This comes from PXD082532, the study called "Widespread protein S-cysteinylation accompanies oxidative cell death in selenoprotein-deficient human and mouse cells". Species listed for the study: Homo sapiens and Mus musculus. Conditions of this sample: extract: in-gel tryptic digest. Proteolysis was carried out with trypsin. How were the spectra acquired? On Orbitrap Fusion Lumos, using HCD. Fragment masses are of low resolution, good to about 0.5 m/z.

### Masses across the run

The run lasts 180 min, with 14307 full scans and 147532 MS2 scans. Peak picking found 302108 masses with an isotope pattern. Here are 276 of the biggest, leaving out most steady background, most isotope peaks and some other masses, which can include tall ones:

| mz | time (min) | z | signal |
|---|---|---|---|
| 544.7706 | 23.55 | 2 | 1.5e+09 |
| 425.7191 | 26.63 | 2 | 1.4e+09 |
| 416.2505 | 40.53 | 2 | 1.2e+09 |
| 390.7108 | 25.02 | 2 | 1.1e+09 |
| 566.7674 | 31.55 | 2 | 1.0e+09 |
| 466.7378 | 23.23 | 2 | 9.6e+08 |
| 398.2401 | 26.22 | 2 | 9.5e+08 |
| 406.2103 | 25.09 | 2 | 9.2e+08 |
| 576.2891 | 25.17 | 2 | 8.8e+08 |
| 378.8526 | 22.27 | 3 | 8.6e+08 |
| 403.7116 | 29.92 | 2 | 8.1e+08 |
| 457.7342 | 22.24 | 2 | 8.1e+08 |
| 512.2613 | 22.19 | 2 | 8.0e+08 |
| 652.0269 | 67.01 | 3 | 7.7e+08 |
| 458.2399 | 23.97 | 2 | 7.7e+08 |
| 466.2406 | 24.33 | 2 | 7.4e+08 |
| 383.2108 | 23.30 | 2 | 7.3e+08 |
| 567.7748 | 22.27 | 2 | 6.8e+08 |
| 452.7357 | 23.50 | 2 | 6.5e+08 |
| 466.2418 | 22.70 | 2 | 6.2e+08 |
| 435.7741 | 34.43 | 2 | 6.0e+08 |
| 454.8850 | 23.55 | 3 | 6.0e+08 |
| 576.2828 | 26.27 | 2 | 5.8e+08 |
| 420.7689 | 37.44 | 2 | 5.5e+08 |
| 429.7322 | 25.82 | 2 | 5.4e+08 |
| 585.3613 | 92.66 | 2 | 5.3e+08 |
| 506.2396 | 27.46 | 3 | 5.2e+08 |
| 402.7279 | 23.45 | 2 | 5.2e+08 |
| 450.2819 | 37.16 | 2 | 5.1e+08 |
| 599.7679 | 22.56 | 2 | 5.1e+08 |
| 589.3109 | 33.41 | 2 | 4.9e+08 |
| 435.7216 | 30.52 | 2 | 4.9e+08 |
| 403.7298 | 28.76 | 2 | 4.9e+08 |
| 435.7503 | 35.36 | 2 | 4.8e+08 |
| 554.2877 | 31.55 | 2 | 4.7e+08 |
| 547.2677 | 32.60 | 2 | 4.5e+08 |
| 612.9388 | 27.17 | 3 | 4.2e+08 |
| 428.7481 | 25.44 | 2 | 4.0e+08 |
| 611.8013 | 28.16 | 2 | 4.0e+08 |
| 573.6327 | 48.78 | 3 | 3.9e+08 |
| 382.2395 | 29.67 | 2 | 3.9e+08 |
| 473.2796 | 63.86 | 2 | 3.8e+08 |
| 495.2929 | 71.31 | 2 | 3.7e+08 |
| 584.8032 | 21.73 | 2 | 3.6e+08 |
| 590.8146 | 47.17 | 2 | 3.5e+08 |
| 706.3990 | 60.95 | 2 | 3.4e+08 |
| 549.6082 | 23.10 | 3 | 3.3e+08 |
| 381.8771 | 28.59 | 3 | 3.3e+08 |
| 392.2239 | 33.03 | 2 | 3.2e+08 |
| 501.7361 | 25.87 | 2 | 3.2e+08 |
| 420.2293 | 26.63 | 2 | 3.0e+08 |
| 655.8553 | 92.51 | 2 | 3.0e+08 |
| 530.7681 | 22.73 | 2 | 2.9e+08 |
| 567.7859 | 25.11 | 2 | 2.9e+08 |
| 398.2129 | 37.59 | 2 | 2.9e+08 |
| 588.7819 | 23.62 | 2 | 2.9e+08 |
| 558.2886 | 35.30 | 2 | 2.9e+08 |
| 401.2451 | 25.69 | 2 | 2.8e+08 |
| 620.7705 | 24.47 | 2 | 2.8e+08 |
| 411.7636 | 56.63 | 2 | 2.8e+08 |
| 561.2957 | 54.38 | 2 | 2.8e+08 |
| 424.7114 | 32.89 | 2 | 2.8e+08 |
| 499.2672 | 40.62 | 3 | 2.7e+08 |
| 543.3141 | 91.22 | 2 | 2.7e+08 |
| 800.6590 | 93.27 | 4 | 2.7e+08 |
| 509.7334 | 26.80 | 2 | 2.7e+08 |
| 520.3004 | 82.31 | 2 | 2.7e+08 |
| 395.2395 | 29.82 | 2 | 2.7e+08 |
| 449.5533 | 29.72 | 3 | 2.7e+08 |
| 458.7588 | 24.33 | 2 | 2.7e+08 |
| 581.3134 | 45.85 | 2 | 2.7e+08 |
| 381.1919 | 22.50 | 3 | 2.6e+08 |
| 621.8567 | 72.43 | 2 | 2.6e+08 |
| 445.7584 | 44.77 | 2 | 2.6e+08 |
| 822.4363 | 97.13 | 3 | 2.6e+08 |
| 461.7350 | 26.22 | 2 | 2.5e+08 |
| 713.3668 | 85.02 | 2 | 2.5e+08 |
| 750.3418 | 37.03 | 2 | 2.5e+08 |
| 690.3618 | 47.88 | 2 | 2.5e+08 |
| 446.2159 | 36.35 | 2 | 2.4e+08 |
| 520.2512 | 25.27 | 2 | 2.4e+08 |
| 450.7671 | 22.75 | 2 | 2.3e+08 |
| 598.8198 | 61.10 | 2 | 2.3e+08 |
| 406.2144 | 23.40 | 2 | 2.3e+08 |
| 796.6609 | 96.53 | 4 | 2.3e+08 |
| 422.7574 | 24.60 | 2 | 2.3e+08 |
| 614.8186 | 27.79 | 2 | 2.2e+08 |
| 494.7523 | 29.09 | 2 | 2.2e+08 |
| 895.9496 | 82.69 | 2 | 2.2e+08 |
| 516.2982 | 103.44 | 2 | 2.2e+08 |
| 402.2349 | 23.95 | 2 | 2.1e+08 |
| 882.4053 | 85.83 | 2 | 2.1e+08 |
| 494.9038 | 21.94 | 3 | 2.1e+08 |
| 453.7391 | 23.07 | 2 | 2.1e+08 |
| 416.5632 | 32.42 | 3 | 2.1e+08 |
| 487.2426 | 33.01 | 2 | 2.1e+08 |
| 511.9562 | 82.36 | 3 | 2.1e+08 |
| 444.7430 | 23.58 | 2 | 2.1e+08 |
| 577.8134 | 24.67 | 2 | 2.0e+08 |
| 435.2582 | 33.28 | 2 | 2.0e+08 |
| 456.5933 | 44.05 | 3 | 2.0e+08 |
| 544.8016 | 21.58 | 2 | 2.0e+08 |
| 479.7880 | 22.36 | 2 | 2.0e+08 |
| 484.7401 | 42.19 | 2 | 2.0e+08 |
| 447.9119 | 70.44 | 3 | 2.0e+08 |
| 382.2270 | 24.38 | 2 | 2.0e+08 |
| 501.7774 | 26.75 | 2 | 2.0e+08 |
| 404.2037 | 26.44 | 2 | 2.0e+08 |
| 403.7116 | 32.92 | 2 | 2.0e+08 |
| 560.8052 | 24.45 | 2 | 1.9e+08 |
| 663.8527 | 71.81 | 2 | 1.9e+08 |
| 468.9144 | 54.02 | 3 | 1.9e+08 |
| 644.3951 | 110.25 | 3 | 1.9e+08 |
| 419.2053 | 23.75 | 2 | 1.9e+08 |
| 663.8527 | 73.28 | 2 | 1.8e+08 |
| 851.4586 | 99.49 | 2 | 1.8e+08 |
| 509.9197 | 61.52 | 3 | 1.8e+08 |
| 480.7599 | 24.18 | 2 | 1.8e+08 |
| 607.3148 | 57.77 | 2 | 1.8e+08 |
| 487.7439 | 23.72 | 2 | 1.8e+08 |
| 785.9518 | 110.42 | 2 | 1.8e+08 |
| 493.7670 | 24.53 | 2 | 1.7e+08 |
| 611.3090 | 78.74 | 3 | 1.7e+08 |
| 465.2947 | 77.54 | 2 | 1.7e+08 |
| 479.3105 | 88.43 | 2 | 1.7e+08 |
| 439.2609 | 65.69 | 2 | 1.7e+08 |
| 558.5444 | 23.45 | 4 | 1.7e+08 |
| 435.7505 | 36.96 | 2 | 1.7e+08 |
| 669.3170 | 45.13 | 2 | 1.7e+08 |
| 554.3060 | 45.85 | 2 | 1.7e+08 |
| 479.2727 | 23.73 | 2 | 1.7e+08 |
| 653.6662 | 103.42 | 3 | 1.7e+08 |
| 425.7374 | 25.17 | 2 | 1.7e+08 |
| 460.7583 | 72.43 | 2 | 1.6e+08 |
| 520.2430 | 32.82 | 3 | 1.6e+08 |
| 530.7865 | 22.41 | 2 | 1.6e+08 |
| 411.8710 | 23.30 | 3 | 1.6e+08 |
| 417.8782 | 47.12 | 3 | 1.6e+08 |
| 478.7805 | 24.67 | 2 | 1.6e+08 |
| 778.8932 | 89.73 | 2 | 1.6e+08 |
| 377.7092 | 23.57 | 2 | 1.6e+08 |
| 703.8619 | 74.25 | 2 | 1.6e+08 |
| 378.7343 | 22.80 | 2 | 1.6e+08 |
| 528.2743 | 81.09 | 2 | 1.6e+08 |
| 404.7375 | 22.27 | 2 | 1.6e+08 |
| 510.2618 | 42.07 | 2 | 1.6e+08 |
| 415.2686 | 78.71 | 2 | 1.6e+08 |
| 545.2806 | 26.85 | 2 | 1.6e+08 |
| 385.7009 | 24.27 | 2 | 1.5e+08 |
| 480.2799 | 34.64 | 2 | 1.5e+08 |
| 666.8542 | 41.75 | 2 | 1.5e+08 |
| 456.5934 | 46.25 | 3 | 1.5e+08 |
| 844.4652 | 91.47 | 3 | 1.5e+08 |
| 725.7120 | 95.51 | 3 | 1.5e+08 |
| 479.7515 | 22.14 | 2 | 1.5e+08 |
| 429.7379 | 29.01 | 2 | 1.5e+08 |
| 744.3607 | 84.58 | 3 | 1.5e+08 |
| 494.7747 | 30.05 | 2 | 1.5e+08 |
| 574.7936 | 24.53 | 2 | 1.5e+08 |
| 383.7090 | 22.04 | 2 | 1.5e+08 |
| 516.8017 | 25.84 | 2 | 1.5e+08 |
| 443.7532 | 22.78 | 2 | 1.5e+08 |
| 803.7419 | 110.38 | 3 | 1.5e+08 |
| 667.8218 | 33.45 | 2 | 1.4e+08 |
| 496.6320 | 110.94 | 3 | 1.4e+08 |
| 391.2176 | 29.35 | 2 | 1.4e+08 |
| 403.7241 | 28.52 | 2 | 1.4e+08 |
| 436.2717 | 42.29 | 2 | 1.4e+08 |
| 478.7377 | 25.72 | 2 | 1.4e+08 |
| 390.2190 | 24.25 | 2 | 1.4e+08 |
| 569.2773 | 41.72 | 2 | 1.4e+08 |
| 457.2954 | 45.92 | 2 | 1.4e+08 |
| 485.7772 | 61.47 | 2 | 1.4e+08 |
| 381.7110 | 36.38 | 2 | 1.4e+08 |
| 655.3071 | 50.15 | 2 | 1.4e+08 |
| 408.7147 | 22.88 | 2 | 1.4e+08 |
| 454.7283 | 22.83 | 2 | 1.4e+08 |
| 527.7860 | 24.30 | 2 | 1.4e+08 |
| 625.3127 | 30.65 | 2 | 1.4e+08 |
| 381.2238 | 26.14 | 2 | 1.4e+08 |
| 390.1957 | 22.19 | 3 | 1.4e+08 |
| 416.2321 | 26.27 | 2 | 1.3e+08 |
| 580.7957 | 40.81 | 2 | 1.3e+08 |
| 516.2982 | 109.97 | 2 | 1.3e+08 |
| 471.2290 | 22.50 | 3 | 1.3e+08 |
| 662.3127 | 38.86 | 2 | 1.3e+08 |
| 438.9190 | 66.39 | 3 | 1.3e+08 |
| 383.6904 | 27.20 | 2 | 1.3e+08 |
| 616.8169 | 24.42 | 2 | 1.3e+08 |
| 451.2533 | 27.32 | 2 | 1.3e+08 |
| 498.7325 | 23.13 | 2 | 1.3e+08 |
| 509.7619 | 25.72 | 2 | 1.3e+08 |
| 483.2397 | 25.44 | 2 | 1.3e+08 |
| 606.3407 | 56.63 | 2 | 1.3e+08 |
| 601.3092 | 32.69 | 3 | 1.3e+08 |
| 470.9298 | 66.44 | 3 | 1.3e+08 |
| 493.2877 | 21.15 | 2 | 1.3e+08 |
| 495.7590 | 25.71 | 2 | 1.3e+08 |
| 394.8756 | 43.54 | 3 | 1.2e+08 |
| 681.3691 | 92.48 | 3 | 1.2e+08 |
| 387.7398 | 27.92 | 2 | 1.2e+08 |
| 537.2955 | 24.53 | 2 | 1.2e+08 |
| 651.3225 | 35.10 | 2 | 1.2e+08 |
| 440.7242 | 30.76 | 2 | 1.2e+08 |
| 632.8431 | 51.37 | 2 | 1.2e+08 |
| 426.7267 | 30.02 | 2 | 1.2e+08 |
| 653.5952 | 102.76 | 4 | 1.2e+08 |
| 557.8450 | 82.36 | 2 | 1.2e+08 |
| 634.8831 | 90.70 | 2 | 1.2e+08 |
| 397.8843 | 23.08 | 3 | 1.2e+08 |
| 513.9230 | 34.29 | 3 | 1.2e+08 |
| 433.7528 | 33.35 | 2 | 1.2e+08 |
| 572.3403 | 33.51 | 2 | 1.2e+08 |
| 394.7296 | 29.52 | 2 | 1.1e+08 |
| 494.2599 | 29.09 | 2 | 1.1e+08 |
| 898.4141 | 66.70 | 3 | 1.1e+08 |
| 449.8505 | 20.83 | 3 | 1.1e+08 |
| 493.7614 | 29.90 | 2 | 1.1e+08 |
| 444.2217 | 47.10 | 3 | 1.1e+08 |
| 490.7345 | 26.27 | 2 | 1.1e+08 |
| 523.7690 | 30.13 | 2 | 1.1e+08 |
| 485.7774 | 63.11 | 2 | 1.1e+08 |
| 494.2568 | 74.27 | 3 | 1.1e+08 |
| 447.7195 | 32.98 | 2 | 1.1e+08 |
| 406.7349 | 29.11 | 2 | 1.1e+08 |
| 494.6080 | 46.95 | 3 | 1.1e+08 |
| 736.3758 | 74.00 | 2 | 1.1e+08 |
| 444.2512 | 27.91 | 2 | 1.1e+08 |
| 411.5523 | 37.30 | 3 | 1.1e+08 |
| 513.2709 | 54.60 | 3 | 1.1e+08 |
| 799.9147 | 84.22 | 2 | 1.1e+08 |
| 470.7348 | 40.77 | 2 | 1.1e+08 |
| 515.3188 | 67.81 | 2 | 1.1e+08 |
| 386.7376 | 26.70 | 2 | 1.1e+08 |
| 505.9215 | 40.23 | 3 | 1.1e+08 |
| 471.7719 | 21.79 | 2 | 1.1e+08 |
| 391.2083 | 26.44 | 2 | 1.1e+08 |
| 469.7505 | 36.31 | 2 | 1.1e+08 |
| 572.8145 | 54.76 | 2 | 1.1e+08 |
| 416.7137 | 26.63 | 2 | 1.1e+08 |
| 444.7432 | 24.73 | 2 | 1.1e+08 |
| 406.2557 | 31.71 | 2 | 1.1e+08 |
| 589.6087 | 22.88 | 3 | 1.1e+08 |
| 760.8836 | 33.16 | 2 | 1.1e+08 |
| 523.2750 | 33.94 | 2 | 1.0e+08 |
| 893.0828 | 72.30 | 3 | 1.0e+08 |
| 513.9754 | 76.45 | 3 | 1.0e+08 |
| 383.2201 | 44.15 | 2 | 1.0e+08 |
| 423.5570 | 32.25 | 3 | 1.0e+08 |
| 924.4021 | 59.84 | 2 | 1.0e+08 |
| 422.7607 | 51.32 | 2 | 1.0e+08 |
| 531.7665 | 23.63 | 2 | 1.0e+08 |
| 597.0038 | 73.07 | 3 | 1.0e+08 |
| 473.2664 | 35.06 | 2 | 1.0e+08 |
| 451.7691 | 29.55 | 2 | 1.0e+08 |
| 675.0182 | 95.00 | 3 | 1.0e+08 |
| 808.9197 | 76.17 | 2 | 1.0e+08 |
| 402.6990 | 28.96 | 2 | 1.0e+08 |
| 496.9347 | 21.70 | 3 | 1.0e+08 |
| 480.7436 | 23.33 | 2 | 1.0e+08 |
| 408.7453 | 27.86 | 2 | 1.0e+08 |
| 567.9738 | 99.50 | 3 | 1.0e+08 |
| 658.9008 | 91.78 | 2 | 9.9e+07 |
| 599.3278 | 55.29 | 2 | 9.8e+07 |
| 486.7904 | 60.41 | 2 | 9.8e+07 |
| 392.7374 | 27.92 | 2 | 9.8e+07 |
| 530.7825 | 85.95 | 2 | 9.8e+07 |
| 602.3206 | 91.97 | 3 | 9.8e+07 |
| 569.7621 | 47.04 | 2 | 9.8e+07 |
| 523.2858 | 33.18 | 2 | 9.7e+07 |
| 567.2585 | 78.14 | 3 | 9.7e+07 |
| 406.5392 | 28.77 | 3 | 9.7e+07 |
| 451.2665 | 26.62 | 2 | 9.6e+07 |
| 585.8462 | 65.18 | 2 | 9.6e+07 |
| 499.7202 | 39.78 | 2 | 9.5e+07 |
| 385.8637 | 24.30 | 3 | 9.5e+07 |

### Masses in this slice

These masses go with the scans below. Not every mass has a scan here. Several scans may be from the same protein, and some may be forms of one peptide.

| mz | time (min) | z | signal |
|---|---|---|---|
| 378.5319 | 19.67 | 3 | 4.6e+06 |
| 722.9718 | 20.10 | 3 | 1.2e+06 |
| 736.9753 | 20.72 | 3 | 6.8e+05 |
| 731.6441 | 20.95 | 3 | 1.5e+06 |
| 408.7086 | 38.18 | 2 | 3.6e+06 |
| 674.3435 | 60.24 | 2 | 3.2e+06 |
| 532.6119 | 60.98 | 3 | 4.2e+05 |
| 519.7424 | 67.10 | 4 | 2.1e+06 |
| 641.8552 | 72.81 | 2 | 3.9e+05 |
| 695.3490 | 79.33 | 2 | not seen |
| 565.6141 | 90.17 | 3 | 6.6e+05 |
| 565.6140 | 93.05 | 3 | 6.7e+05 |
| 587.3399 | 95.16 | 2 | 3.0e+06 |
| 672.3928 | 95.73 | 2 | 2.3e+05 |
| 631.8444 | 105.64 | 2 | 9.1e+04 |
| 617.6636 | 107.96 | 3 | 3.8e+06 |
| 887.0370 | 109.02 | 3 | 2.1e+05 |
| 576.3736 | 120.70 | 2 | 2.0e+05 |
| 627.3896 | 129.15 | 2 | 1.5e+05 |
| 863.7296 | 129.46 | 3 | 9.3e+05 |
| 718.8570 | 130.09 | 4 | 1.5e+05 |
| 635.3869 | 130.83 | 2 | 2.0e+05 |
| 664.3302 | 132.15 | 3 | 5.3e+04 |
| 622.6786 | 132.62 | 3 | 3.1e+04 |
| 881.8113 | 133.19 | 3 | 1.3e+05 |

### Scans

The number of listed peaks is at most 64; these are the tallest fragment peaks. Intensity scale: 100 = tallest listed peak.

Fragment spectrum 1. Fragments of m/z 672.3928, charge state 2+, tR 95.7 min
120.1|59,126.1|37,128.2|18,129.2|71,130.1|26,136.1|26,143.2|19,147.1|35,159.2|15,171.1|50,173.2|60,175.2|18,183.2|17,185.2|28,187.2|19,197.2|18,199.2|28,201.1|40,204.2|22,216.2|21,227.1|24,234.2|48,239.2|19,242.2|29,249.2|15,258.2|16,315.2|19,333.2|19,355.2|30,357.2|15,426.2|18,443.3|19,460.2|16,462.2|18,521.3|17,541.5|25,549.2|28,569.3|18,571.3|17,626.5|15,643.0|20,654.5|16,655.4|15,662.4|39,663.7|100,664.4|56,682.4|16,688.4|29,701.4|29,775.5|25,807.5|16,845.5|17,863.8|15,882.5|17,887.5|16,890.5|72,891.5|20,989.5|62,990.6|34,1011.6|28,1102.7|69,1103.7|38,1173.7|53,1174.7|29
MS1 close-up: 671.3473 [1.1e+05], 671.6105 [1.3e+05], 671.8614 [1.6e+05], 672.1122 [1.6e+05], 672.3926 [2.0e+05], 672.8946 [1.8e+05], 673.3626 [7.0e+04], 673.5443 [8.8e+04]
Top hit: [Acetyl]-KALVDILSEVSK [0.90]
Source protein: Myb-binding protein 1A (MYBBP1A, Q9BQG0, Homo sapiens)
Labelled peaks: 129.2 y1-H2O; 143.2 a1; 147.1 y1; 171.1 b1; 216.2 y2-H2O; 234.2 y2; 242.2 b2; 315.2 y3-H2O; 333.2 y3; 355.2 b3; 426.2 a4; 462.2 y4; 549.2 y5; 569.3 b5; 662.4 y6; 663.7 parent-H2O++; 682.4 b6; 775.5 y7; 882.5 b8; 890.5 y8; 891.5 y8 isotope; 989.5 y9; 990.6 y9 isotope; 1011.6 b9; 1102.7 y10; 1103.7 y10 isotope; 1173.7 y11; 1174.7 y11 isotope

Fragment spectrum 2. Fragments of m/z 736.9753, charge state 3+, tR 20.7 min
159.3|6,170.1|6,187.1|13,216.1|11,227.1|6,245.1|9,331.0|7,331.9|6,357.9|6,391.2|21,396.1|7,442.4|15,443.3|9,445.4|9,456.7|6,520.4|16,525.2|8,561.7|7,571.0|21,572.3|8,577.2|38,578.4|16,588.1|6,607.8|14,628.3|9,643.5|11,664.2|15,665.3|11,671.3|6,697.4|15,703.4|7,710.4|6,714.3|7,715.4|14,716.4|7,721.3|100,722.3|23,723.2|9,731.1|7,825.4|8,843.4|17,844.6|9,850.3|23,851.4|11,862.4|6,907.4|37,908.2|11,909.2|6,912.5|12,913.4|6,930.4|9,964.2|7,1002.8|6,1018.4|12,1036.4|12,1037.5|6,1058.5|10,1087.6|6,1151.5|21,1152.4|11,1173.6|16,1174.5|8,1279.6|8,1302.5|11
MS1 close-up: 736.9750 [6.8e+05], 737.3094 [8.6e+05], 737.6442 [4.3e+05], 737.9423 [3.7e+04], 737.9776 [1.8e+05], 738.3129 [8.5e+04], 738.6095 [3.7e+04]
Top hit: [Acetyl]-KGDVEGSQSQDEGEGSGESER [0.75]
Source protein: Structural maintenance of chromosomes protein 3 (SMC3, Q9UQE7, Homo sapiens), if the peptide is right
Labelled peaks: 391.2 y3; 520.4 y4; 577.2 y5; 628.3 b6; 664.2 y6; 671.3 b13-H2O++; 697.4 b7-H2O; 703.4 y7-H2O; 715.4 b7; 716.4 b7 isotope; 721.3 y7; 722.3 y7 isotope; 731.1 parent-H2O+++; 825.4 b8-H2O; 843.4 b8; 844.6 b8 isotope; 850.3 y8; 851.4 y8 isotope; 907.4 y9; 908.2 y9 isotope; 912.5 b9-H2O; 930.4 b9; 1036.4 y10; 1037.5 y10 isotope; 1058.5 b10; 1151.5 y11; 1152.4 y11 isotope; 1173.6 b11; 1174.5 b11 isotope; 1279.6 y12; 1302.5 b12

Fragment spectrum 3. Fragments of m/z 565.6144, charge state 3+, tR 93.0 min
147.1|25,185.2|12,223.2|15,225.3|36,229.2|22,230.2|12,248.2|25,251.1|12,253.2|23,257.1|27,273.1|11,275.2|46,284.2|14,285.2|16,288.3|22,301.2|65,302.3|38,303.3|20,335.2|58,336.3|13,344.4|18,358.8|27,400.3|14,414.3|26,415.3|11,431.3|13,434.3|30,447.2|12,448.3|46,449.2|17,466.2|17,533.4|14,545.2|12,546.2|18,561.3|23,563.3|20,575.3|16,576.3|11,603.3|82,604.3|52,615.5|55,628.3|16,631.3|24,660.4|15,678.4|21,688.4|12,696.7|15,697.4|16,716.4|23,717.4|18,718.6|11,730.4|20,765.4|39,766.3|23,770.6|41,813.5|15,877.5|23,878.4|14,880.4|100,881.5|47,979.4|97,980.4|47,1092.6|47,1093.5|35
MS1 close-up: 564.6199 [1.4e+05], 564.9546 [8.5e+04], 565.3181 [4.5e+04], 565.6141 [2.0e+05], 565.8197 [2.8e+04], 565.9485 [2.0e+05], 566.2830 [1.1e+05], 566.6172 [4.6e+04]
Top hit: [Acetyl]-LFYHIVDSDEVSTK [0.85]
Source protein: Structural maintenance of chromosomes protein 3 (SMC3, Q9UQE7, Homo sapiens)
Labelled peaks: 147.1 y1; 248.2 y2; 275.2 a2; 285.2 b2-H2O; 335.2 y3; 358.8 b5++; 434.3 y4; 448.3 b3-H2O; 449.2 b3-H2O isotope; 466.2 b3; 546.2 y5-NH3; 563.3 y5; 575.3 a4; 603.3 b4; 615.5 y11++; 631.3 b10++; 678.4 y6; 696.7 y12++; 716.4 b5; 765.4 y7; 766.3 y7 isotope; 770.6 y13++; 880.4 y8; 881.5 y8 isotope; 979.4 y9; 980.4 y9 isotope; 1092.6 y10; 1093.5 y10 isotope

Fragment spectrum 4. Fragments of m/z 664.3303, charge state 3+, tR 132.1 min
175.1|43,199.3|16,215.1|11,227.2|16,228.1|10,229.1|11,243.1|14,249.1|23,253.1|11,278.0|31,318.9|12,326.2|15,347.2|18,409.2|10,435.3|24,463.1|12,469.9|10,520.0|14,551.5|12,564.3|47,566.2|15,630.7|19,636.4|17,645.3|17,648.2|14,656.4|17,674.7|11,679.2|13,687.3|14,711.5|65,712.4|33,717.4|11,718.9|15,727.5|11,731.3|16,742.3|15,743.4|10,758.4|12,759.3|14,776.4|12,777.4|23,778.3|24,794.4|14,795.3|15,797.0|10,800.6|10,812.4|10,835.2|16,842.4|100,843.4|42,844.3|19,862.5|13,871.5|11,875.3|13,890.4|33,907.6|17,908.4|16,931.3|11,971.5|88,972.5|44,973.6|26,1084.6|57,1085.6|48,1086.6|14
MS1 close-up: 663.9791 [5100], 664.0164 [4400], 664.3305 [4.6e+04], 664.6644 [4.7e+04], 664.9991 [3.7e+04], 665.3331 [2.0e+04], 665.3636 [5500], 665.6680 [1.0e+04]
Top hit: YNLMNSAIIEMFEFIR [0.99]
Source protein: Serine/threonine-protein phosphatase 4 regulatory subunit 3A (PPP4R3A, Q6IN85, Homo sapiens)
Labelled peaks: 175.1 y1; 278.0 b2; 435.3 y3; 564.3 y4; 636.4 b5; 711.5 y5; 712.4 y5 isotope; 776.4 b7-H2O; 794.4 b7; 842.4 y6; 843.4 y6 isotope; 907.6 b8; 971.5 y7; 972.5 y7 isotope; 1084.6 y8; 1085.6 y8 isotope

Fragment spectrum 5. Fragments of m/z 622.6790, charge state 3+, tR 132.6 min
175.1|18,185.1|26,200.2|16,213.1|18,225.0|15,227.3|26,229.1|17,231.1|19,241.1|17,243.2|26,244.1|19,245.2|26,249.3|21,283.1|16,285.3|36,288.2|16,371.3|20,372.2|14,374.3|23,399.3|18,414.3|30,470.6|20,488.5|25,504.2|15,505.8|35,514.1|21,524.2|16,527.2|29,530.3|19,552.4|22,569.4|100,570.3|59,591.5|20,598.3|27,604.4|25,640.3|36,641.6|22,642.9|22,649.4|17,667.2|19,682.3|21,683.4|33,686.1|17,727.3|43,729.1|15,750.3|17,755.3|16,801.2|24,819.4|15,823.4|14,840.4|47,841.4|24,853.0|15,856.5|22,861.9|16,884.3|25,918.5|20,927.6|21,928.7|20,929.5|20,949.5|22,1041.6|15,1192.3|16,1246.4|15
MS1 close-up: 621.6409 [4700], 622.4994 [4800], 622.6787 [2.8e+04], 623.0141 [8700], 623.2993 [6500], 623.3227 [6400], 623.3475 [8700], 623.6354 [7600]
Top hit: [Acetyl]-LEEIAELVASSLPSPLR [0.75]
Source protein: Serine/threonine-protein phosphatase 4 regulatory subunit 3A (PPP4R3A, Q6IN85, Homo sapiens), if the peptide is right
Labelled peaks: 175.1 y1; 285.3 b2 or y5++; 288.2 y2; 414.3 b3; 470.6 b8++; 505.8 b9++; 514.1 y10++; 527.2 b4; 552.4 y5-NH3; 569.4 y5; 598.3 b5; 640.3 b12-H2O++; 649.4 b12++; 682.3 y6; 727.3 b6; 840.4 b7; 841.4 b7 isotope; 856.5 y8; 927.6 y9

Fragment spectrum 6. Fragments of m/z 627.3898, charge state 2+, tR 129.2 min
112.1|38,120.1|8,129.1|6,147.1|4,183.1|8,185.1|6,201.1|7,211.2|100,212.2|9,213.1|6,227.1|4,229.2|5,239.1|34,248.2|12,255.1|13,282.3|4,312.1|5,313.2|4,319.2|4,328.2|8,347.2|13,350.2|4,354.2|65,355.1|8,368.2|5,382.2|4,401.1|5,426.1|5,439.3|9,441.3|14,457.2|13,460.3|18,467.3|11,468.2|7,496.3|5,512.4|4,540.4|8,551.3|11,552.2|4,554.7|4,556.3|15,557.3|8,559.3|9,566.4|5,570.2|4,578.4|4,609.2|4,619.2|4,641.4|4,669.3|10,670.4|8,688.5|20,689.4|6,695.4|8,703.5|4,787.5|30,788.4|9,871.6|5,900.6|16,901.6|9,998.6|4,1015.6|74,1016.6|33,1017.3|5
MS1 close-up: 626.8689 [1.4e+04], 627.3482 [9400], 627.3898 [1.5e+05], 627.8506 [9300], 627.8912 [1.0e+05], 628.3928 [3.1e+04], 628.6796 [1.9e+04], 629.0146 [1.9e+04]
Top hit: [Delta:H(2)C(2)]-VLDLVEVLVTK [0.85]
Source protein: Myb-binding protein 1A (MYBBP1A, Q9BQG0, Homo sapiens)
Labelled peaks: 129.1 y1-H2O; 147.1 y1; 211.2 a2; 239.1 b2; 248.2 y2; 347.2 y3; 354.2 b3; 355.1 b3 isotope; 439.3 a4; 460.3 y4; 467.3 b4; 559.3 y5; 566.4 b5; 688.5 y6; 689.4 y6 isotope; 695.4 b6; 787.5 y7; 788.4 y7 isotope; 900.6 y8; 901.6 y8 isotope; 998.6 y9-NH3; 1015.6 y9; 1016.6 y9 isotope

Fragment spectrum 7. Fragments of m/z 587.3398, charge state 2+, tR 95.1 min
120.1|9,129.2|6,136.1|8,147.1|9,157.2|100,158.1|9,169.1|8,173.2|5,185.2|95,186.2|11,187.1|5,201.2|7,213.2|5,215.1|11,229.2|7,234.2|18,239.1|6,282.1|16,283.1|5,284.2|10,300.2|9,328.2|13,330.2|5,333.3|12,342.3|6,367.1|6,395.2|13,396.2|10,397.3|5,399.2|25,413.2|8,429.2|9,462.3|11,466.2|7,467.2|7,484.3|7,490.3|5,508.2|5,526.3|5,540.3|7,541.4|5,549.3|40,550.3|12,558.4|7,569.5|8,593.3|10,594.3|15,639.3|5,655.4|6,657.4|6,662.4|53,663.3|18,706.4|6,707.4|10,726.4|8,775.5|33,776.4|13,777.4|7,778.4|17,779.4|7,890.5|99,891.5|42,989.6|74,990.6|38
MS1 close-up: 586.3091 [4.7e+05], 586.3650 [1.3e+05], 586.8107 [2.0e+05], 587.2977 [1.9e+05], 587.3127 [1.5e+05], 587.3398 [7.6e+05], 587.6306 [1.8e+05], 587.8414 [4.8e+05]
Relative to scan 1, the neutral mass is about 170.11 Da lighter. Shared peaks include scan 1's y2, y3, y4, y5, y6, y7, y8 and y9. Shifted by that mass: that scan's b3 to 185.2 (b2 here), b5 to 399.2 (b4 here).
Top hit: ALVDILSEVSK [0.99]
Source protein: Myb-binding protein 1A (MYBBP1A, Q9BQG0, Homo sapiens)
Labelled peaks: 129.2 y1-H2O; 147.1 y1; 157.2 a2; 185.2 b2; 234.2 y2; 284.2 b3; 333.3 y3; 399.2 b4; 462.3 y4; 484.3 a5; 549.3 y5; 550.3 y5 isotope; 662.4 y6; 663.3 y6 isotope; 775.5 y7; 776.4 y7 isotope; 890.5 y8; 891.5 y8 isotope; 989.6 y9; 990.6 y9 isotope

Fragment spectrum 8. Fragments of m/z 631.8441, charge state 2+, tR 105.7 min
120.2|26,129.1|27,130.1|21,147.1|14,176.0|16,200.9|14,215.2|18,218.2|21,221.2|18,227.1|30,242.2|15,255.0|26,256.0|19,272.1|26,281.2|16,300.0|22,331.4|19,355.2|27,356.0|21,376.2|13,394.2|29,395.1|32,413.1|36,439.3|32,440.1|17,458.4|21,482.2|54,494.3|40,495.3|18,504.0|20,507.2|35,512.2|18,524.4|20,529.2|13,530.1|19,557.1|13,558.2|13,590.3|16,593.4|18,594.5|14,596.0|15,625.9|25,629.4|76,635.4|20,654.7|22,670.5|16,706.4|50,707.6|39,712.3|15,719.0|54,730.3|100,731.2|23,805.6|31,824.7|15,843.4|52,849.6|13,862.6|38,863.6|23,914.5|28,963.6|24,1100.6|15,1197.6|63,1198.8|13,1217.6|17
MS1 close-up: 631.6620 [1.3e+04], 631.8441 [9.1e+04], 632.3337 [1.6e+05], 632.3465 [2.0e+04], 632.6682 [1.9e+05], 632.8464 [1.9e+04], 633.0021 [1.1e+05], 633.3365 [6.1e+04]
Top hit: C[Nethylmaleimide]ATGVLVYLAK [0.99]
Source protein: Cell division cycle-associated protein 7 (CDCA7, Q9BWT1, Homo sapiens)
Labelled peaks: 129.1 y1-H2O; 147.1 y1; 218.2 y2; 272.1 a2; 300.0 b2; 331.4 y3; 482.2 y9++; 494.3 y4; 593.4 y5; 670.5 b6; 706.4 y6; 805.6 y7; 862.6 y8; 863.6 y8 isotope; 914.5 b8-H2O; 963.6 y9

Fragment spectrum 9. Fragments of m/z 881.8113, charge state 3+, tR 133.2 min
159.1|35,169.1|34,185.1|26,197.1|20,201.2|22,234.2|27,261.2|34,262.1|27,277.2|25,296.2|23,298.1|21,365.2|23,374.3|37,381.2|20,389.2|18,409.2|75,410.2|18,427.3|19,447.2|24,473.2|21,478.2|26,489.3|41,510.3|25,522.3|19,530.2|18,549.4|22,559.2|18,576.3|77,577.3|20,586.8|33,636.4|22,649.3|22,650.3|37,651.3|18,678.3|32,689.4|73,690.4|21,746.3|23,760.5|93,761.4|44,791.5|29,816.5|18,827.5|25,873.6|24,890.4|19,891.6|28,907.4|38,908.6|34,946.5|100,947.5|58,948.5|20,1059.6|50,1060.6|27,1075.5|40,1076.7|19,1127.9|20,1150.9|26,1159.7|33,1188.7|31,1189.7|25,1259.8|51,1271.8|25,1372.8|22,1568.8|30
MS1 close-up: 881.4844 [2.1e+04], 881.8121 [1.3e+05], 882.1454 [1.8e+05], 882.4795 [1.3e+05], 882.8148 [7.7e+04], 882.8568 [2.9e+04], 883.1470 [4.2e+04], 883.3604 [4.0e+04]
Top hit: NFFLQSGLPAPVLAEIWALSDLNK [0.99]
Source protein: Intersectin-2 (ITSN2, Q9NZM3, Homo sapiens)
Labelled peaks: 159.1 imm(W); 234.2 a2; 261.2 y2; 374.3 y3; 381.2 a3; 409.2 b3; 410.2 b3 isotope; 489.3 y4; 522.3 b4; 559.2 y5-NH3; 576.3 y5; 577.3 y5 isotope; 586.8 b11++; 636.4 b12++; 650.3 b5; 651.3 b5 isotope; 689.4 y6; 690.4 y6 isotope; 760.5 y7; 761.4 y7 isotope; 890.4 b8-NH3; 907.4 b8; 946.5 y8; 947.5 y8 isotope; 1059.6 y9; 1060.6 y9 isotope; 1075.5 b10; 1076.7 b10 isotope; 1188.7 y10; 1189.7 y10 isotope; 1259.8 y11; 1271.8 b12; 1372.8 y12; 1568.8 y14

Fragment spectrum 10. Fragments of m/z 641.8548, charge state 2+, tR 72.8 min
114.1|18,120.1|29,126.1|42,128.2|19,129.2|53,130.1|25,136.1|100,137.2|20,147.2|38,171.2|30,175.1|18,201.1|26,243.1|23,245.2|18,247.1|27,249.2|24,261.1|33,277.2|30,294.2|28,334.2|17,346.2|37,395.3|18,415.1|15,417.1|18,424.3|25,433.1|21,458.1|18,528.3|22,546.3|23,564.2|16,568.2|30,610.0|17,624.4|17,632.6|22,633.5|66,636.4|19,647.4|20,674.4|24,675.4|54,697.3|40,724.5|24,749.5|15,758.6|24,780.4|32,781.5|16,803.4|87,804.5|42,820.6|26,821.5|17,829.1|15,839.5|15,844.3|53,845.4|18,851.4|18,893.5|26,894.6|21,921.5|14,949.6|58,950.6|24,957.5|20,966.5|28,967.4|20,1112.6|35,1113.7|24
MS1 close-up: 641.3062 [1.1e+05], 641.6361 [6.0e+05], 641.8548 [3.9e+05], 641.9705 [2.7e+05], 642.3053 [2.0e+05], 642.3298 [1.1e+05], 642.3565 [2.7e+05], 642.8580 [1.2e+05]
Top hit: [Acetyl]-KYEAIQLTFK [0.80]; K[Acetyl]YEAIQLTFK [0.10]
Source protein: Structural maintenance of chromosomes protein 3 (SMC3, Q9UQE7, Homo sapiens)
Labelled peaks (first sequence): 120.1 imm(F); 129.2 y1-H2O; 136.1 imm(Y); 147.2 y1; 171.2 b1; 277.2 y2-NH3; 294.2 y2; 334.2 b2; 395.3 y3; 636.4 y5; 647.4 b5; 749.5 y6; 820.6 y7; 821.5 y7 isotope; 949.6 y8; 950.6 y8 isotope; 1112.6 y9; 1113.7 y9 isotope

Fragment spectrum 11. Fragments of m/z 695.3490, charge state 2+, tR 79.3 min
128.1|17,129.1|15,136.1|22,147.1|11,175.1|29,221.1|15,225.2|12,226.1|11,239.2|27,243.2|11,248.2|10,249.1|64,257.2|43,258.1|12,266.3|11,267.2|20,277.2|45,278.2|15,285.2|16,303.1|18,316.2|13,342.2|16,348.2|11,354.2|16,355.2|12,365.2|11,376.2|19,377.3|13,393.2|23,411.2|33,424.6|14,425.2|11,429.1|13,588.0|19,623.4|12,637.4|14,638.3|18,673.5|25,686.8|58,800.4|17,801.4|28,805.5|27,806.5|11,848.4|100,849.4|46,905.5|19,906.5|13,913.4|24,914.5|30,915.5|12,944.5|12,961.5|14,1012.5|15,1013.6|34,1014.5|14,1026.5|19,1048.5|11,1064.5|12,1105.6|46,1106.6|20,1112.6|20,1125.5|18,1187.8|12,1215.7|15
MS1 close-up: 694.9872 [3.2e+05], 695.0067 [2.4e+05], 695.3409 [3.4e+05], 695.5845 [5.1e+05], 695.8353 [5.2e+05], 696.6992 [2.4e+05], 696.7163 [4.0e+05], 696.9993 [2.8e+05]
Top hit: [Acetyl]-ELGSLPQEAFEK [0.55]
Source protein: Structural maintenance of chromosomes protein 3 (SMC3, Q9UQE7, Homo sapiens), if the peptide is right
Labelled peaks: 147.1 y1; 257.2 a2; 267.2 b2-H2O; 285.2 b2; 342.2 b3; 376.2 y6++; 411.2 b4-H2O; 429.1 b4; 623.4 y5; 686.8 parent-H2O++; 848.4 y7; 849.4 y7 isotope; 944.5 y8-NH3; 961.5 y8; 1048.5 y9; 1105.6 y10; 1106.6 y10 isotope

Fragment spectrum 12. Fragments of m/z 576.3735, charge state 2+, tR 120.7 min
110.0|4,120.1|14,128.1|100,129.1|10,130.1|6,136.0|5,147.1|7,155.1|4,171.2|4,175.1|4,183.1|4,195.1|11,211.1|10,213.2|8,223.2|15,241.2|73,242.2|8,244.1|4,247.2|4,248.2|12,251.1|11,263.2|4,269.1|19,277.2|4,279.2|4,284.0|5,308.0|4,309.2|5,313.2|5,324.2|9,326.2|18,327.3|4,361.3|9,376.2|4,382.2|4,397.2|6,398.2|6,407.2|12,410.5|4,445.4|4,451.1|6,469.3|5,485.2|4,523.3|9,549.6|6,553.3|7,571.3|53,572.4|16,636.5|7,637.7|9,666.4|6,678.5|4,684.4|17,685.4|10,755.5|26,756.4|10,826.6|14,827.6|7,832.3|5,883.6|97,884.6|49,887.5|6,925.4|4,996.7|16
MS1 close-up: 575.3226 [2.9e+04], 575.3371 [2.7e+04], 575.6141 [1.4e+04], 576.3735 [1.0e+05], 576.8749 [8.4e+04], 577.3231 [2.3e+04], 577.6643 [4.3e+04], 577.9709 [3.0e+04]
Top hit: [Acetyl]-LLGAALPLLTK [0.70]
Source protein: Myb-binding protein 1A (MYBBP1A, Q9BQG0, Homo sapiens), if the peptide is right
Labelled peaks: 128.1 a1; 147.1 y1; 241.2 a2; 248.2 y2; 251.1 b2-H2O; 269.1 b2; 326.2 b3; 361.3 y3; 397.2 b4; 571.3 y5; 572.4 y5 isotope; 666.4 y6-H2O; 678.5 b7; 684.4 y6; 755.5 y7; 756.4 y7 isotope; 826.6 y8; 827.6 y8 isotope; 883.6 y9; 884.6 y9 isotope; 996.7 y10

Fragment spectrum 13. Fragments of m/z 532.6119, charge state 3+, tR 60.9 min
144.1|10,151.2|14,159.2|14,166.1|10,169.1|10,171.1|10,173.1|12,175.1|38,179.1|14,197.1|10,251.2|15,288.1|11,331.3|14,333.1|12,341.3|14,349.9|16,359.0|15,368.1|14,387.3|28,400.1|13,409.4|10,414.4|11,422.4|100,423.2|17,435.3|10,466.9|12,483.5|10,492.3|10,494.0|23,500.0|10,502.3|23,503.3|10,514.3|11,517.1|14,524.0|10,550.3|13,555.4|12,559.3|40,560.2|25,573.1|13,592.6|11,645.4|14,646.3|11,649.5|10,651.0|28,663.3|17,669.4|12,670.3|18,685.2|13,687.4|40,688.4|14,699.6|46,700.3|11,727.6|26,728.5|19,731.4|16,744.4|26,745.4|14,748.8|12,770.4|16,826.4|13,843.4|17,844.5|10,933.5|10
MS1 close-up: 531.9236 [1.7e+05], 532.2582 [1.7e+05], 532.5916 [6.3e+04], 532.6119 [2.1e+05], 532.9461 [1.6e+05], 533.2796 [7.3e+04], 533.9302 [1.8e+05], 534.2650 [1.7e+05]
Top hit: [Acetyl]-EQLHLVM[Oxidation]QGDVIR [0.85]
Source protein: Myb-binding protein 1A (MYBBP1A, Q9BQG0, Homo sapiens)
Labelled peaks: 144.1 a1; 175.1 y1; 288.1 y2; 387.3 y3; 502.3 y4; 503.3 y4 isotope; 524.0 y9++; 550.3 b4; 559.3 y5; 592.6 y10++; 645.4 b5-H2O; 663.3 b5; 687.4 y6; 688.4 y6 isotope; 744.4 b6-H2O; 745.4 b6-H2O isotope; 933.5 y8

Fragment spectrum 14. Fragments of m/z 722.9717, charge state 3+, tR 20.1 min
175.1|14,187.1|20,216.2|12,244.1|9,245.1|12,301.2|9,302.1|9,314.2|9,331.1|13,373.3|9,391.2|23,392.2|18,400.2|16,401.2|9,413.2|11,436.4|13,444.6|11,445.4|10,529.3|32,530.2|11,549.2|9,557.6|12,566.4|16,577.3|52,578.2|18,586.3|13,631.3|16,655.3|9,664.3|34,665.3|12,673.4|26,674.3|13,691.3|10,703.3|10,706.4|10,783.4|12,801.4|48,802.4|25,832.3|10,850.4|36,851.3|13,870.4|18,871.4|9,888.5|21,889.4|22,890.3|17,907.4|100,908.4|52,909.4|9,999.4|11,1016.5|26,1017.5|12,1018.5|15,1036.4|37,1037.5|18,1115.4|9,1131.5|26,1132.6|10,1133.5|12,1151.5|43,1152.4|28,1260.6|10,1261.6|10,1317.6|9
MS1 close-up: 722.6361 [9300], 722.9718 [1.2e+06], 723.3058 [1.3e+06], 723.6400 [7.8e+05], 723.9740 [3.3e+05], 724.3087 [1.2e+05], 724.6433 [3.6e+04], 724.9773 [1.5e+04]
Top hit: KGDVEGSQSQDEGEGSGESER [0.99]
Source protein: Structural maintenance of chromosomes protein 3 (SMC3, Q9UQE7, Homo sapiens)
Labelled peaks: 175.1 y1; 301.2 b3; 391.2 y3; 400.2 b4; 529.3 b5; 530.2 b5 isotope; 566.4 b11++; 577.3 y5; 578.2 y5 isotope; 586.3 b6; 664.3 y6; 665.3 y6 isotope; 673.4 b7; 674.3 b7 isotope; 783.4 b8-H2O; 801.4 b8; 802.4 b8 isotope; 850.4 y8; 851.3 y8 isotope; 870.4 b9-H2O; 888.5 b9; 907.4 y9; 908.4 y9 isotope; 1016.5 b10; 1017.5 b10 isotope; 1018.5 y10-H2O; 1036.4 y10; 1037.5 y10 isotope; 1131.5 b11; 1132.6 b11 isotope; 1133.5 y11-H2O; 1151.5 y11; 1152.4 y11 isotope; 1260.6 b12; 1261.6 y12-H2O; 1317.6 b13

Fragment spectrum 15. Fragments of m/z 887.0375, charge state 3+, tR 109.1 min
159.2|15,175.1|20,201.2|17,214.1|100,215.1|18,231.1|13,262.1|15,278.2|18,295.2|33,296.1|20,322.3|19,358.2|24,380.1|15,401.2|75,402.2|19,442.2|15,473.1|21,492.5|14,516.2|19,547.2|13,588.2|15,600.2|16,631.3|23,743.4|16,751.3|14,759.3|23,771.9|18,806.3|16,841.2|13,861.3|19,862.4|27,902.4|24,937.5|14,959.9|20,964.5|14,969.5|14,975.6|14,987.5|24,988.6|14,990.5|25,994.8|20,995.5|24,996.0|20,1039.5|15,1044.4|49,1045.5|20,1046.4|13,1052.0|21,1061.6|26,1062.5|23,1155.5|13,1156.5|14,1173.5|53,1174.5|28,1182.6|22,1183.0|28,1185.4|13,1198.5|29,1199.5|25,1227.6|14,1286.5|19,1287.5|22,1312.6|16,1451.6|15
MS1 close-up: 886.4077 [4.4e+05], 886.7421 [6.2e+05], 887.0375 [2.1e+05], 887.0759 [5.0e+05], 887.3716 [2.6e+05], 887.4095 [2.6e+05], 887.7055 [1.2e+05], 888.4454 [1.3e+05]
Top hit: FAPEMDDYVGTFLEGC[Nethylmaleimide]QDDPER [0.99]
Source protein: Myb-binding protein 1A (MYBBP1A, Q9BQG0, Homo sapiens)
Labelled peaks: 175.1 y1; 201.2 y3++ or b2-H2O; 401.2 y3; 402.2 y3 isotope; 516.2 y4; 631.3 y5; 759.3 y6; 806.3 b7; 969.5 b8; 987.5 y7; 988.6 y7 isotope; 1044.4 y8; 1045.5 y8 isotope; 1155.5 y9-H2O; 1173.5 y9; 1174.5 y9 isotope; 1286.5 y10

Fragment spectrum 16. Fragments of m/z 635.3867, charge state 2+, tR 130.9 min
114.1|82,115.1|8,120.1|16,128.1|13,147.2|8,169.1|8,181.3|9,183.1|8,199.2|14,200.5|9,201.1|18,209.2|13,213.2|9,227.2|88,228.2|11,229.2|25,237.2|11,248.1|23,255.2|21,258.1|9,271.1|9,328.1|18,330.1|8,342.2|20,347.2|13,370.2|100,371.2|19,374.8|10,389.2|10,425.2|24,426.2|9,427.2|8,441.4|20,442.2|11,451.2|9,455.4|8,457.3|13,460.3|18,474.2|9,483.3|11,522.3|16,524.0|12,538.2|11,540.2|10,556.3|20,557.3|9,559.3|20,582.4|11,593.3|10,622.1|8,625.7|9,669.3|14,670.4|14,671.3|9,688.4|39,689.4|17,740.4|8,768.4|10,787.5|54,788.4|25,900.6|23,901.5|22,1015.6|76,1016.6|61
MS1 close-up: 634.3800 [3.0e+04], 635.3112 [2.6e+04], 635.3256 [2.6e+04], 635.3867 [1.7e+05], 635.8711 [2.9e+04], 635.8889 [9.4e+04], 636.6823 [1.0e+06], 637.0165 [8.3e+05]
Compared with scan 6, the neutral mass is about 15.99 Da heavier. Recurring here: that scan's y2, y3, y4, y5, y6, y7, y8 and y9. Shifted by that mass: scan 6's b2 to 255.2, b3 to 370.2, b4 to 483.3, b5 to 582.4.
Top hit: [Acetyl]-VLDLVEVLVTK [0.85]
Source protein: Myb-binding protein 1A (MYBBP1A, Q9BQG0, Homo sapiens)
Labelled peaks: 114.1 a1; 147.2 y1; 227.2 a2; 237.2 b2-H2O; 248.1 y2; 255.2 b2; 342.2 a3; 347.2 y3; 370.2 b3; 371.2 b3 isotope; 455.4 a4; 460.3 y4; 483.3 b4; 559.3 y5; 582.4 b5; 688.4 y6; 689.4 y6 isotope; 787.5 y7; 788.4 y7 isotope; 900.6 y8; 1015.6 y9; 1016.6 y9 isotope

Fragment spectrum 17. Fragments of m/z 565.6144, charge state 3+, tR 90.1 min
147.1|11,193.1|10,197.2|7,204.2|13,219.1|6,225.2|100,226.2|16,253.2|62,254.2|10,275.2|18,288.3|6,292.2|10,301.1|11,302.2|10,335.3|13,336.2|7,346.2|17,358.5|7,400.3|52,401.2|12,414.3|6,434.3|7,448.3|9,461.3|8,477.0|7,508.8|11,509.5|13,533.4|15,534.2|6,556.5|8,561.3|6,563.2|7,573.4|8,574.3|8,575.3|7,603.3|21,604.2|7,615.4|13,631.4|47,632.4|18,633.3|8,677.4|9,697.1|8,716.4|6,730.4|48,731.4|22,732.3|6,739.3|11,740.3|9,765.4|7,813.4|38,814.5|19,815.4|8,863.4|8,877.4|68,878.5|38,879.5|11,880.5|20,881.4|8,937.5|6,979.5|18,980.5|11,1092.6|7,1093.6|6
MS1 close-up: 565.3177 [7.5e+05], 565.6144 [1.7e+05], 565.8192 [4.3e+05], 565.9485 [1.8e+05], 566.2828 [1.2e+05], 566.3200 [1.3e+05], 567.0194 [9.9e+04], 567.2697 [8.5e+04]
The same precursor as scan 3, but 3 min earlier. Shared peaks include that scan's y4, y5, y7, y8, y9, y10, y11++ and y12++.
Top hit: [Acetyl]-LFYHIVDSDEVSTK [0.80]
Source protein: Structural maintenance of chromosomes protein 3 (SMC3, Q9UQE7, Homo sapiens), if the peptide is right
Labelled peaks: 147.1 y1; 275.2 a2; 335.3 y3; 434.3 y4; 448.3 b3-H2O; 509.5 b8++; 563.2 y5; 603.3 b4; 604.2 b4 isotope; 615.4 y11++; 631.4 b10++; 697.1 y12++; 716.4 b5; 765.4 y7; 880.5 y8; 881.4 y8 isotope; 979.5 y9; 980.5 y9 isotope; 1092.6 y10

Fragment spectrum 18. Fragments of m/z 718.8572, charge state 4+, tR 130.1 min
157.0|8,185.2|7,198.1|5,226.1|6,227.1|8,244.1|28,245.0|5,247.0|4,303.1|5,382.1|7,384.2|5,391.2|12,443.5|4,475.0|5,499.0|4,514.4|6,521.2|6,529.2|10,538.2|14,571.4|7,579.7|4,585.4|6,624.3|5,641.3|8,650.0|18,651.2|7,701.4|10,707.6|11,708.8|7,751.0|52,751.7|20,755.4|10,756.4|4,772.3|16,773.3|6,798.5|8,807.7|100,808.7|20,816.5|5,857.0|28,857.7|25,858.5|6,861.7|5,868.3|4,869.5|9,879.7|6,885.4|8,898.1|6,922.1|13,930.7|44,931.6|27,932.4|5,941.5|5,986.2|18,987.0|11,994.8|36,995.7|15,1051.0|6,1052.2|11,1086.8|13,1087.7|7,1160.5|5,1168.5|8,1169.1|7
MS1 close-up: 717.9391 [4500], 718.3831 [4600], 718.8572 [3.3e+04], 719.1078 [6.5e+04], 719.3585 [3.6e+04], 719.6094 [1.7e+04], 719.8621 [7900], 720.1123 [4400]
Top hit: [Acetyl]-SNFFYAIQFVLSDEFSHLRPEQR [0.75]
Source protein: Structural maintenance of chromosomes protein 3 (SMC3, Q9UQE7, Homo sapiens), if the peptide is right
Labelled peaks: 226.1 b2-H2O; 227.1 b2-NH3; 244.1 b2; 303.1 y2; 391.2 b3; 521.2 b4-NH3; 529.2 y4; 538.2 b4; 585.4 y9++; 650.0 y10++; 701.4 b5 or y17+++; 707.6 y11++; 751.0 y12++; 755.4 b6-NH3; 756.4 b6-NH3 isotope; 772.3 b6; 773.3 b6 isotope; 807.7 y13++; 857.0 y14++; 868.3 b7-NH3; 885.4 b7; 930.7 y15++; 994.8 y16++; 1051.0 y17++; 1086.8 y18++; 1160.5 b9; 1168.5 y19++

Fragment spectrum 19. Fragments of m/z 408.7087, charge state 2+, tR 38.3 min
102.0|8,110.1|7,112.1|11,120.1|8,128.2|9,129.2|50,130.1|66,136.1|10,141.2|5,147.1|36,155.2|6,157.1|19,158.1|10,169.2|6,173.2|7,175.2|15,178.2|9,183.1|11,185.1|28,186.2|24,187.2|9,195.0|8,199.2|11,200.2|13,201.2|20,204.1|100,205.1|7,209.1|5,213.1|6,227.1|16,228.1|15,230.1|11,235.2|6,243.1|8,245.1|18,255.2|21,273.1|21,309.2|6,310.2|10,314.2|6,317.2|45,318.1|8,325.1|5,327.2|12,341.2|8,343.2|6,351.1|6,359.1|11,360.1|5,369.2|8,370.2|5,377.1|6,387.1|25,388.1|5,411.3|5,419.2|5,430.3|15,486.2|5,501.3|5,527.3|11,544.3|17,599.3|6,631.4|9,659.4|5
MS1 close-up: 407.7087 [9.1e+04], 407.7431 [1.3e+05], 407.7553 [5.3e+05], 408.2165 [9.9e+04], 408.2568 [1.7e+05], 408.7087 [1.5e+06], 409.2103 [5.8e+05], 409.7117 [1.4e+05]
Top hit: DEAASPVK [0.85]; ELSGPEGK [0.10]
Labelled peaks (first sequence): 129.2 y1-H2O; 130.1 y1-NH3; 147.1 y1; 227.1 b2-H2O; 245.1 b2; 343.2 y3; 369.2 b4-H2O; 387.1 b4; 388.1 b4 isotope; 430.3 y4; 501.3 y5

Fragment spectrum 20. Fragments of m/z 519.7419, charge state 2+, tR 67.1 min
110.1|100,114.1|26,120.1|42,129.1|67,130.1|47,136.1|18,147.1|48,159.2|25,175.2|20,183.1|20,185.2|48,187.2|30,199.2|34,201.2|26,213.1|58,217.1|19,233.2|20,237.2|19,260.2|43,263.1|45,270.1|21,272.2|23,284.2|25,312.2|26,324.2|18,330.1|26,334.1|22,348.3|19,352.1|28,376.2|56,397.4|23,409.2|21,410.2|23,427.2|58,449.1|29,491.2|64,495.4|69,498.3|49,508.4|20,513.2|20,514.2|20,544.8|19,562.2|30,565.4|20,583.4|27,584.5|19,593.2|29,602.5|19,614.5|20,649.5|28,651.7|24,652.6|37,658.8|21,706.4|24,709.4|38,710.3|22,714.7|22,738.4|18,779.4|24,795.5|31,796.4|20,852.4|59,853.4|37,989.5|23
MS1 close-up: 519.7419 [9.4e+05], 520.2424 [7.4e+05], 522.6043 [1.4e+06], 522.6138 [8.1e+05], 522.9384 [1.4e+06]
Top hit: not identified

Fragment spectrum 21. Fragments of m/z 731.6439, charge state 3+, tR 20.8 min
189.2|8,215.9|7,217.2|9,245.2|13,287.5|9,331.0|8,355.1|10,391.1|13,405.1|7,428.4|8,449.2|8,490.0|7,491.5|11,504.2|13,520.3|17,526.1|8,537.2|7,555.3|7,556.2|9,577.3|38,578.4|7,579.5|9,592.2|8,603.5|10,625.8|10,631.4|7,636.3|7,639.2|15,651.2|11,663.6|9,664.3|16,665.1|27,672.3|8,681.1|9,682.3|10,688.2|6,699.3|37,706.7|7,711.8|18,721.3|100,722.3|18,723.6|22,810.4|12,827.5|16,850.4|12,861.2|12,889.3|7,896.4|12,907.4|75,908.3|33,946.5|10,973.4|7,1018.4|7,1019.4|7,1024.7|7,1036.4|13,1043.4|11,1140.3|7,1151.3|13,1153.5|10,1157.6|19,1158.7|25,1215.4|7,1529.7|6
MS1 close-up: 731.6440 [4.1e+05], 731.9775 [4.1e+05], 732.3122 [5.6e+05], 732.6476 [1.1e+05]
Compared with scan 14, this peptide measures about 26.02 Da heavier. Recurring here: that scan's y3, y5, y6, y8, y9 and y10. Shifted by that mass, divided by the ion's charge: scan 14's b5 to 555.3, b7 to 699.3, b8 to 827.5, b11 to 1157.6, b11++ to 579.5.
Top hit: [Delta:H(2)C(2)]-KGDVEGSQSQDEGEGSGESER [0.80]
Source protein: Structural maintenance of chromosomes protein 3 (SMC3, Q9UQE7, Homo sapiens), if the peptide is right
Labelled peaks: 391.1 y3; 520.3 y4; 537.2 b5-H2O; 555.3 b5; 577.3 y5; 578.4 y5 isotope; 579.5 b11++; 631.4 y12-H2O++; 664.3 y6; 672.3 b13++; 682.3 b7-NH3; 699.3 b7; 721.3 y7; 722.3 y7 isotope; 810.4 b8-NH3; 827.5 b8; 850.4 y8; 889.3 y9-H2O; 896.4 b9-H2O; 907.4 y9; 908.3 y9 isotope; 1018.4 y10-H2O; 1019.4 y10-NH3; 1036.4 y10; 1157.6 b11; 1529.7 b15

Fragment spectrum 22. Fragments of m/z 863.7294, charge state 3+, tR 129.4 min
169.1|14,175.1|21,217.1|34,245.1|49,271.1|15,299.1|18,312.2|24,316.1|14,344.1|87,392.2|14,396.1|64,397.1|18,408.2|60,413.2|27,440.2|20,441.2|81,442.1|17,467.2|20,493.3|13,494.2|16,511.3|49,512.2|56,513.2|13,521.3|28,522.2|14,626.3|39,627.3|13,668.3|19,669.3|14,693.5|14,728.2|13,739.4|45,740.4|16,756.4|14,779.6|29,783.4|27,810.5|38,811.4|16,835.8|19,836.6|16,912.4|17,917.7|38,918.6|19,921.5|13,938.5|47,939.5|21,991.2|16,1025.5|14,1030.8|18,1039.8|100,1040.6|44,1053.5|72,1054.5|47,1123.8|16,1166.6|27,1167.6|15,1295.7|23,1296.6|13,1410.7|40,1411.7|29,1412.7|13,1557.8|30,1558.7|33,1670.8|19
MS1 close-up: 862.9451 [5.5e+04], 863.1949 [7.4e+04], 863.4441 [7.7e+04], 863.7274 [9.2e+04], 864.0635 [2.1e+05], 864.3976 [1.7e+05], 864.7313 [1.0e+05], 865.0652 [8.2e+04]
Top hit: C[Nethylmaleimide]DPAPFYLFDEIDQALDAQHR [0.99]
Source protein: Structural maintenance of chromosomes protein 3 (SMC3, Q9UQE7, Homo sapiens)
Labelled peaks: 175.1 y1; 312.2 y2; 316.1 a2; 344.1 b2; 413.2 a3; 440.2 y3; 441.2 b3; 442.1 b3 isotope; 493.3 y4-H2O; 494.2 b4-H2O; 511.3 y4; 512.2 b4; 513.2 b4 isotope; 626.3 y5; 627.3 y5 isotope; 693.5 y17+++; 739.4 y6; 740.4 y6 isotope; 756.4 b6; 779.6 y13++; 810.5 y7; 811.4 y7 isotope; 835.8 y14++; 917.7 y15++; 921.5 y8-NH3; 938.5 y8; 939.5 y8 isotope; 991.2 y16++; 1039.8 y17++ or b17++; 1053.5 y9; 1054.5 y9 isotope; 1123.8 y19++; 1166.6 y10; 1167.6 y10 isotope; 1295.7 y11; 1296.6 y11 isotope; 1410.7 y12; 1411.7 y12 isotope; 1557.8 y13; 1558.7 y13 isotope; 1670.8 y14

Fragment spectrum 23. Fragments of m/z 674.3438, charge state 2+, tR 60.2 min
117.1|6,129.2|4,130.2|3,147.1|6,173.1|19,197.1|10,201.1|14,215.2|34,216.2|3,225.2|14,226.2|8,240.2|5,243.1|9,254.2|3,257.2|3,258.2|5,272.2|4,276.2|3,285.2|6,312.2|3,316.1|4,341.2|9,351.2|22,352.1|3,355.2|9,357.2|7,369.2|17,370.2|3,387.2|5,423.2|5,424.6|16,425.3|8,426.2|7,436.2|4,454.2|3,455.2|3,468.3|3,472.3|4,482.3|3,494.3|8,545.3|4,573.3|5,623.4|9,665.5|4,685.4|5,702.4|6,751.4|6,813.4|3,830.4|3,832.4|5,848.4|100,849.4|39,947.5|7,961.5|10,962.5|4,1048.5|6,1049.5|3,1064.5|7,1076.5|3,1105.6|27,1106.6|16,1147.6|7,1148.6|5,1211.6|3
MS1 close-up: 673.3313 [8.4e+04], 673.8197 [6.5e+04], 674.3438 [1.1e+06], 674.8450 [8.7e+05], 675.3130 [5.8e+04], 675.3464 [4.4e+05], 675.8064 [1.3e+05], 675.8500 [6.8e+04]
Top hit: ELGSLPQEAFEK [0.99]
Source protein: Structural maintenance of chromosomes protein 3 (SMC3, Q9UQE7, Homo sapiens)
Labelled peaks: 129.2 y1-H2O; 147.1 y1; 215.2 a2; 225.2 b2-H2O; 243.1 b2; 258.2 y2-H2O; 272.2 a3; 276.2 y2; 369.2 b4-H2O; 387.2 b4; 423.2 y3; 424.6 y7++; 472.3 a5; 482.3 b5-H2O; 494.3 y4; 623.4 y5; 665.5 parent-H2O++; 751.4 y6; 830.4 y7-H2O; 848.4 y7; 849.4 y7 isotope; 961.5 y8; 962.5 y8 isotope; 1048.5 y9; 1049.5 y9 isotope; 1105.6 y10; 1106.6 y10 isotope

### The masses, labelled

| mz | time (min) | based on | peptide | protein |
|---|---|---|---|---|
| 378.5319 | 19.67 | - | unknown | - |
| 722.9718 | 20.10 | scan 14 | KGDVEGSQSQDEGEGSGESER | SMC3 |
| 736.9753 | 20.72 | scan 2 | [Acetyl]-KGDVEGSQSQDEGEGSGESER (uncertain) | SMC3, if the peptide is right |
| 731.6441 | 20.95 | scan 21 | [Delta:H(2)C(2)]-KGDVEGSQSQDEGEGSGESER (uncertain) | SMC3, if the peptide is right |
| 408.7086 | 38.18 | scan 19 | DEAASPVK | - |
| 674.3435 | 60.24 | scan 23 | ELGSLPQEAFEK | SMC3 |
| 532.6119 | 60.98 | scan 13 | [Acetyl]-EQLHLVM[Oxidation]QGDVIR | MYBBP1A |
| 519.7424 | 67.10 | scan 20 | unknown | - |
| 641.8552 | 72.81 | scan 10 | [Acetyl]-KYEAIQLTFK (site uncertain) | SMC3 |
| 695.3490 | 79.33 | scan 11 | [Acetyl]-ELGSLPQEAFEK (uncertain) | SMC3, if the peptide is right |
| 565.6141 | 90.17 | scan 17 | [Acetyl]-LFYHIVDSDEVSTK (uncertain) | SMC3, if the peptide is right |
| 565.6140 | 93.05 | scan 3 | [Acetyl]-LFYHIVDSDEVSTK | SMC3 |
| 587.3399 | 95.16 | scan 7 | ALVDILSEVSK | MYBBP1A |
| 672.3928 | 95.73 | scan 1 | [Acetyl]-KALVDILSEVSK | MYBBP1A |
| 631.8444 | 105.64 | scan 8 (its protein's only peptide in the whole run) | C[Nethylmaleimide]ATGVLVYLAK | CDCA7 (rests on one peptide) |
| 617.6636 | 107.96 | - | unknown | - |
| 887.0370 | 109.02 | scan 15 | FAPEMDDYVGTFLEGC[Nethylmaleimide]QDDPER | MYBBP1A |
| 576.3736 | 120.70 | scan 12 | [Acetyl]-LLGAALPLLTK (uncertain) | MYBBP1A, if the peptide is right |
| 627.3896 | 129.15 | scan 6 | [Delta:H(2)C(2)]-VLDLVEVLVTK | MYBBP1A |
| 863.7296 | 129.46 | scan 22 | C[Nethylmaleimide]DPAPFYLFDEIDQALDAQHR | SMC3 |
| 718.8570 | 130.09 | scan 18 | [Acetyl]-SNFFYAIQFVLSDEFSHLRPEQR (uncertain) | SMC3, if the peptide is right |
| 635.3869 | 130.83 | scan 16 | [Acetyl]-VLDLVEVLVTK | MYBBP1A |
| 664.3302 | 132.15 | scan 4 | YNLMNSAIIEMFEFIR | PPP4R3A |
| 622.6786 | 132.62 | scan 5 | [Acetyl]-LEEIAELVASSLPSPLR (uncertain) | PPP4R3A, if the peptide is right |
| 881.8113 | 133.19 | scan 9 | NFFLQSGLPAPVLAEIWALSDLNK | ITSN2 |

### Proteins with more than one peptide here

- Scans 1, 6, 7, 13, 15 and 16: 5 peptides of Myb-binding protein 1A (MYBBP1A, Q9BQG0, Homo sapiens). These scans cover residues 179-190, 319-331, 348-369 and 828-838 of its 1328 residues. Scan 12 may belong here too.
- Scans 3, 10, 14, 22 and 23: 5 peptides of Structural maintenance of chromosomes protein 3 (SMC3, Q9UQE7, Homo sapiens). These scans cover residues 558-571, 945-956, 1025-1034, 1059-1079 and 1134-1154 of its 1217 residues. Scans 2, 11, 17, 18 and 21 may belong here too.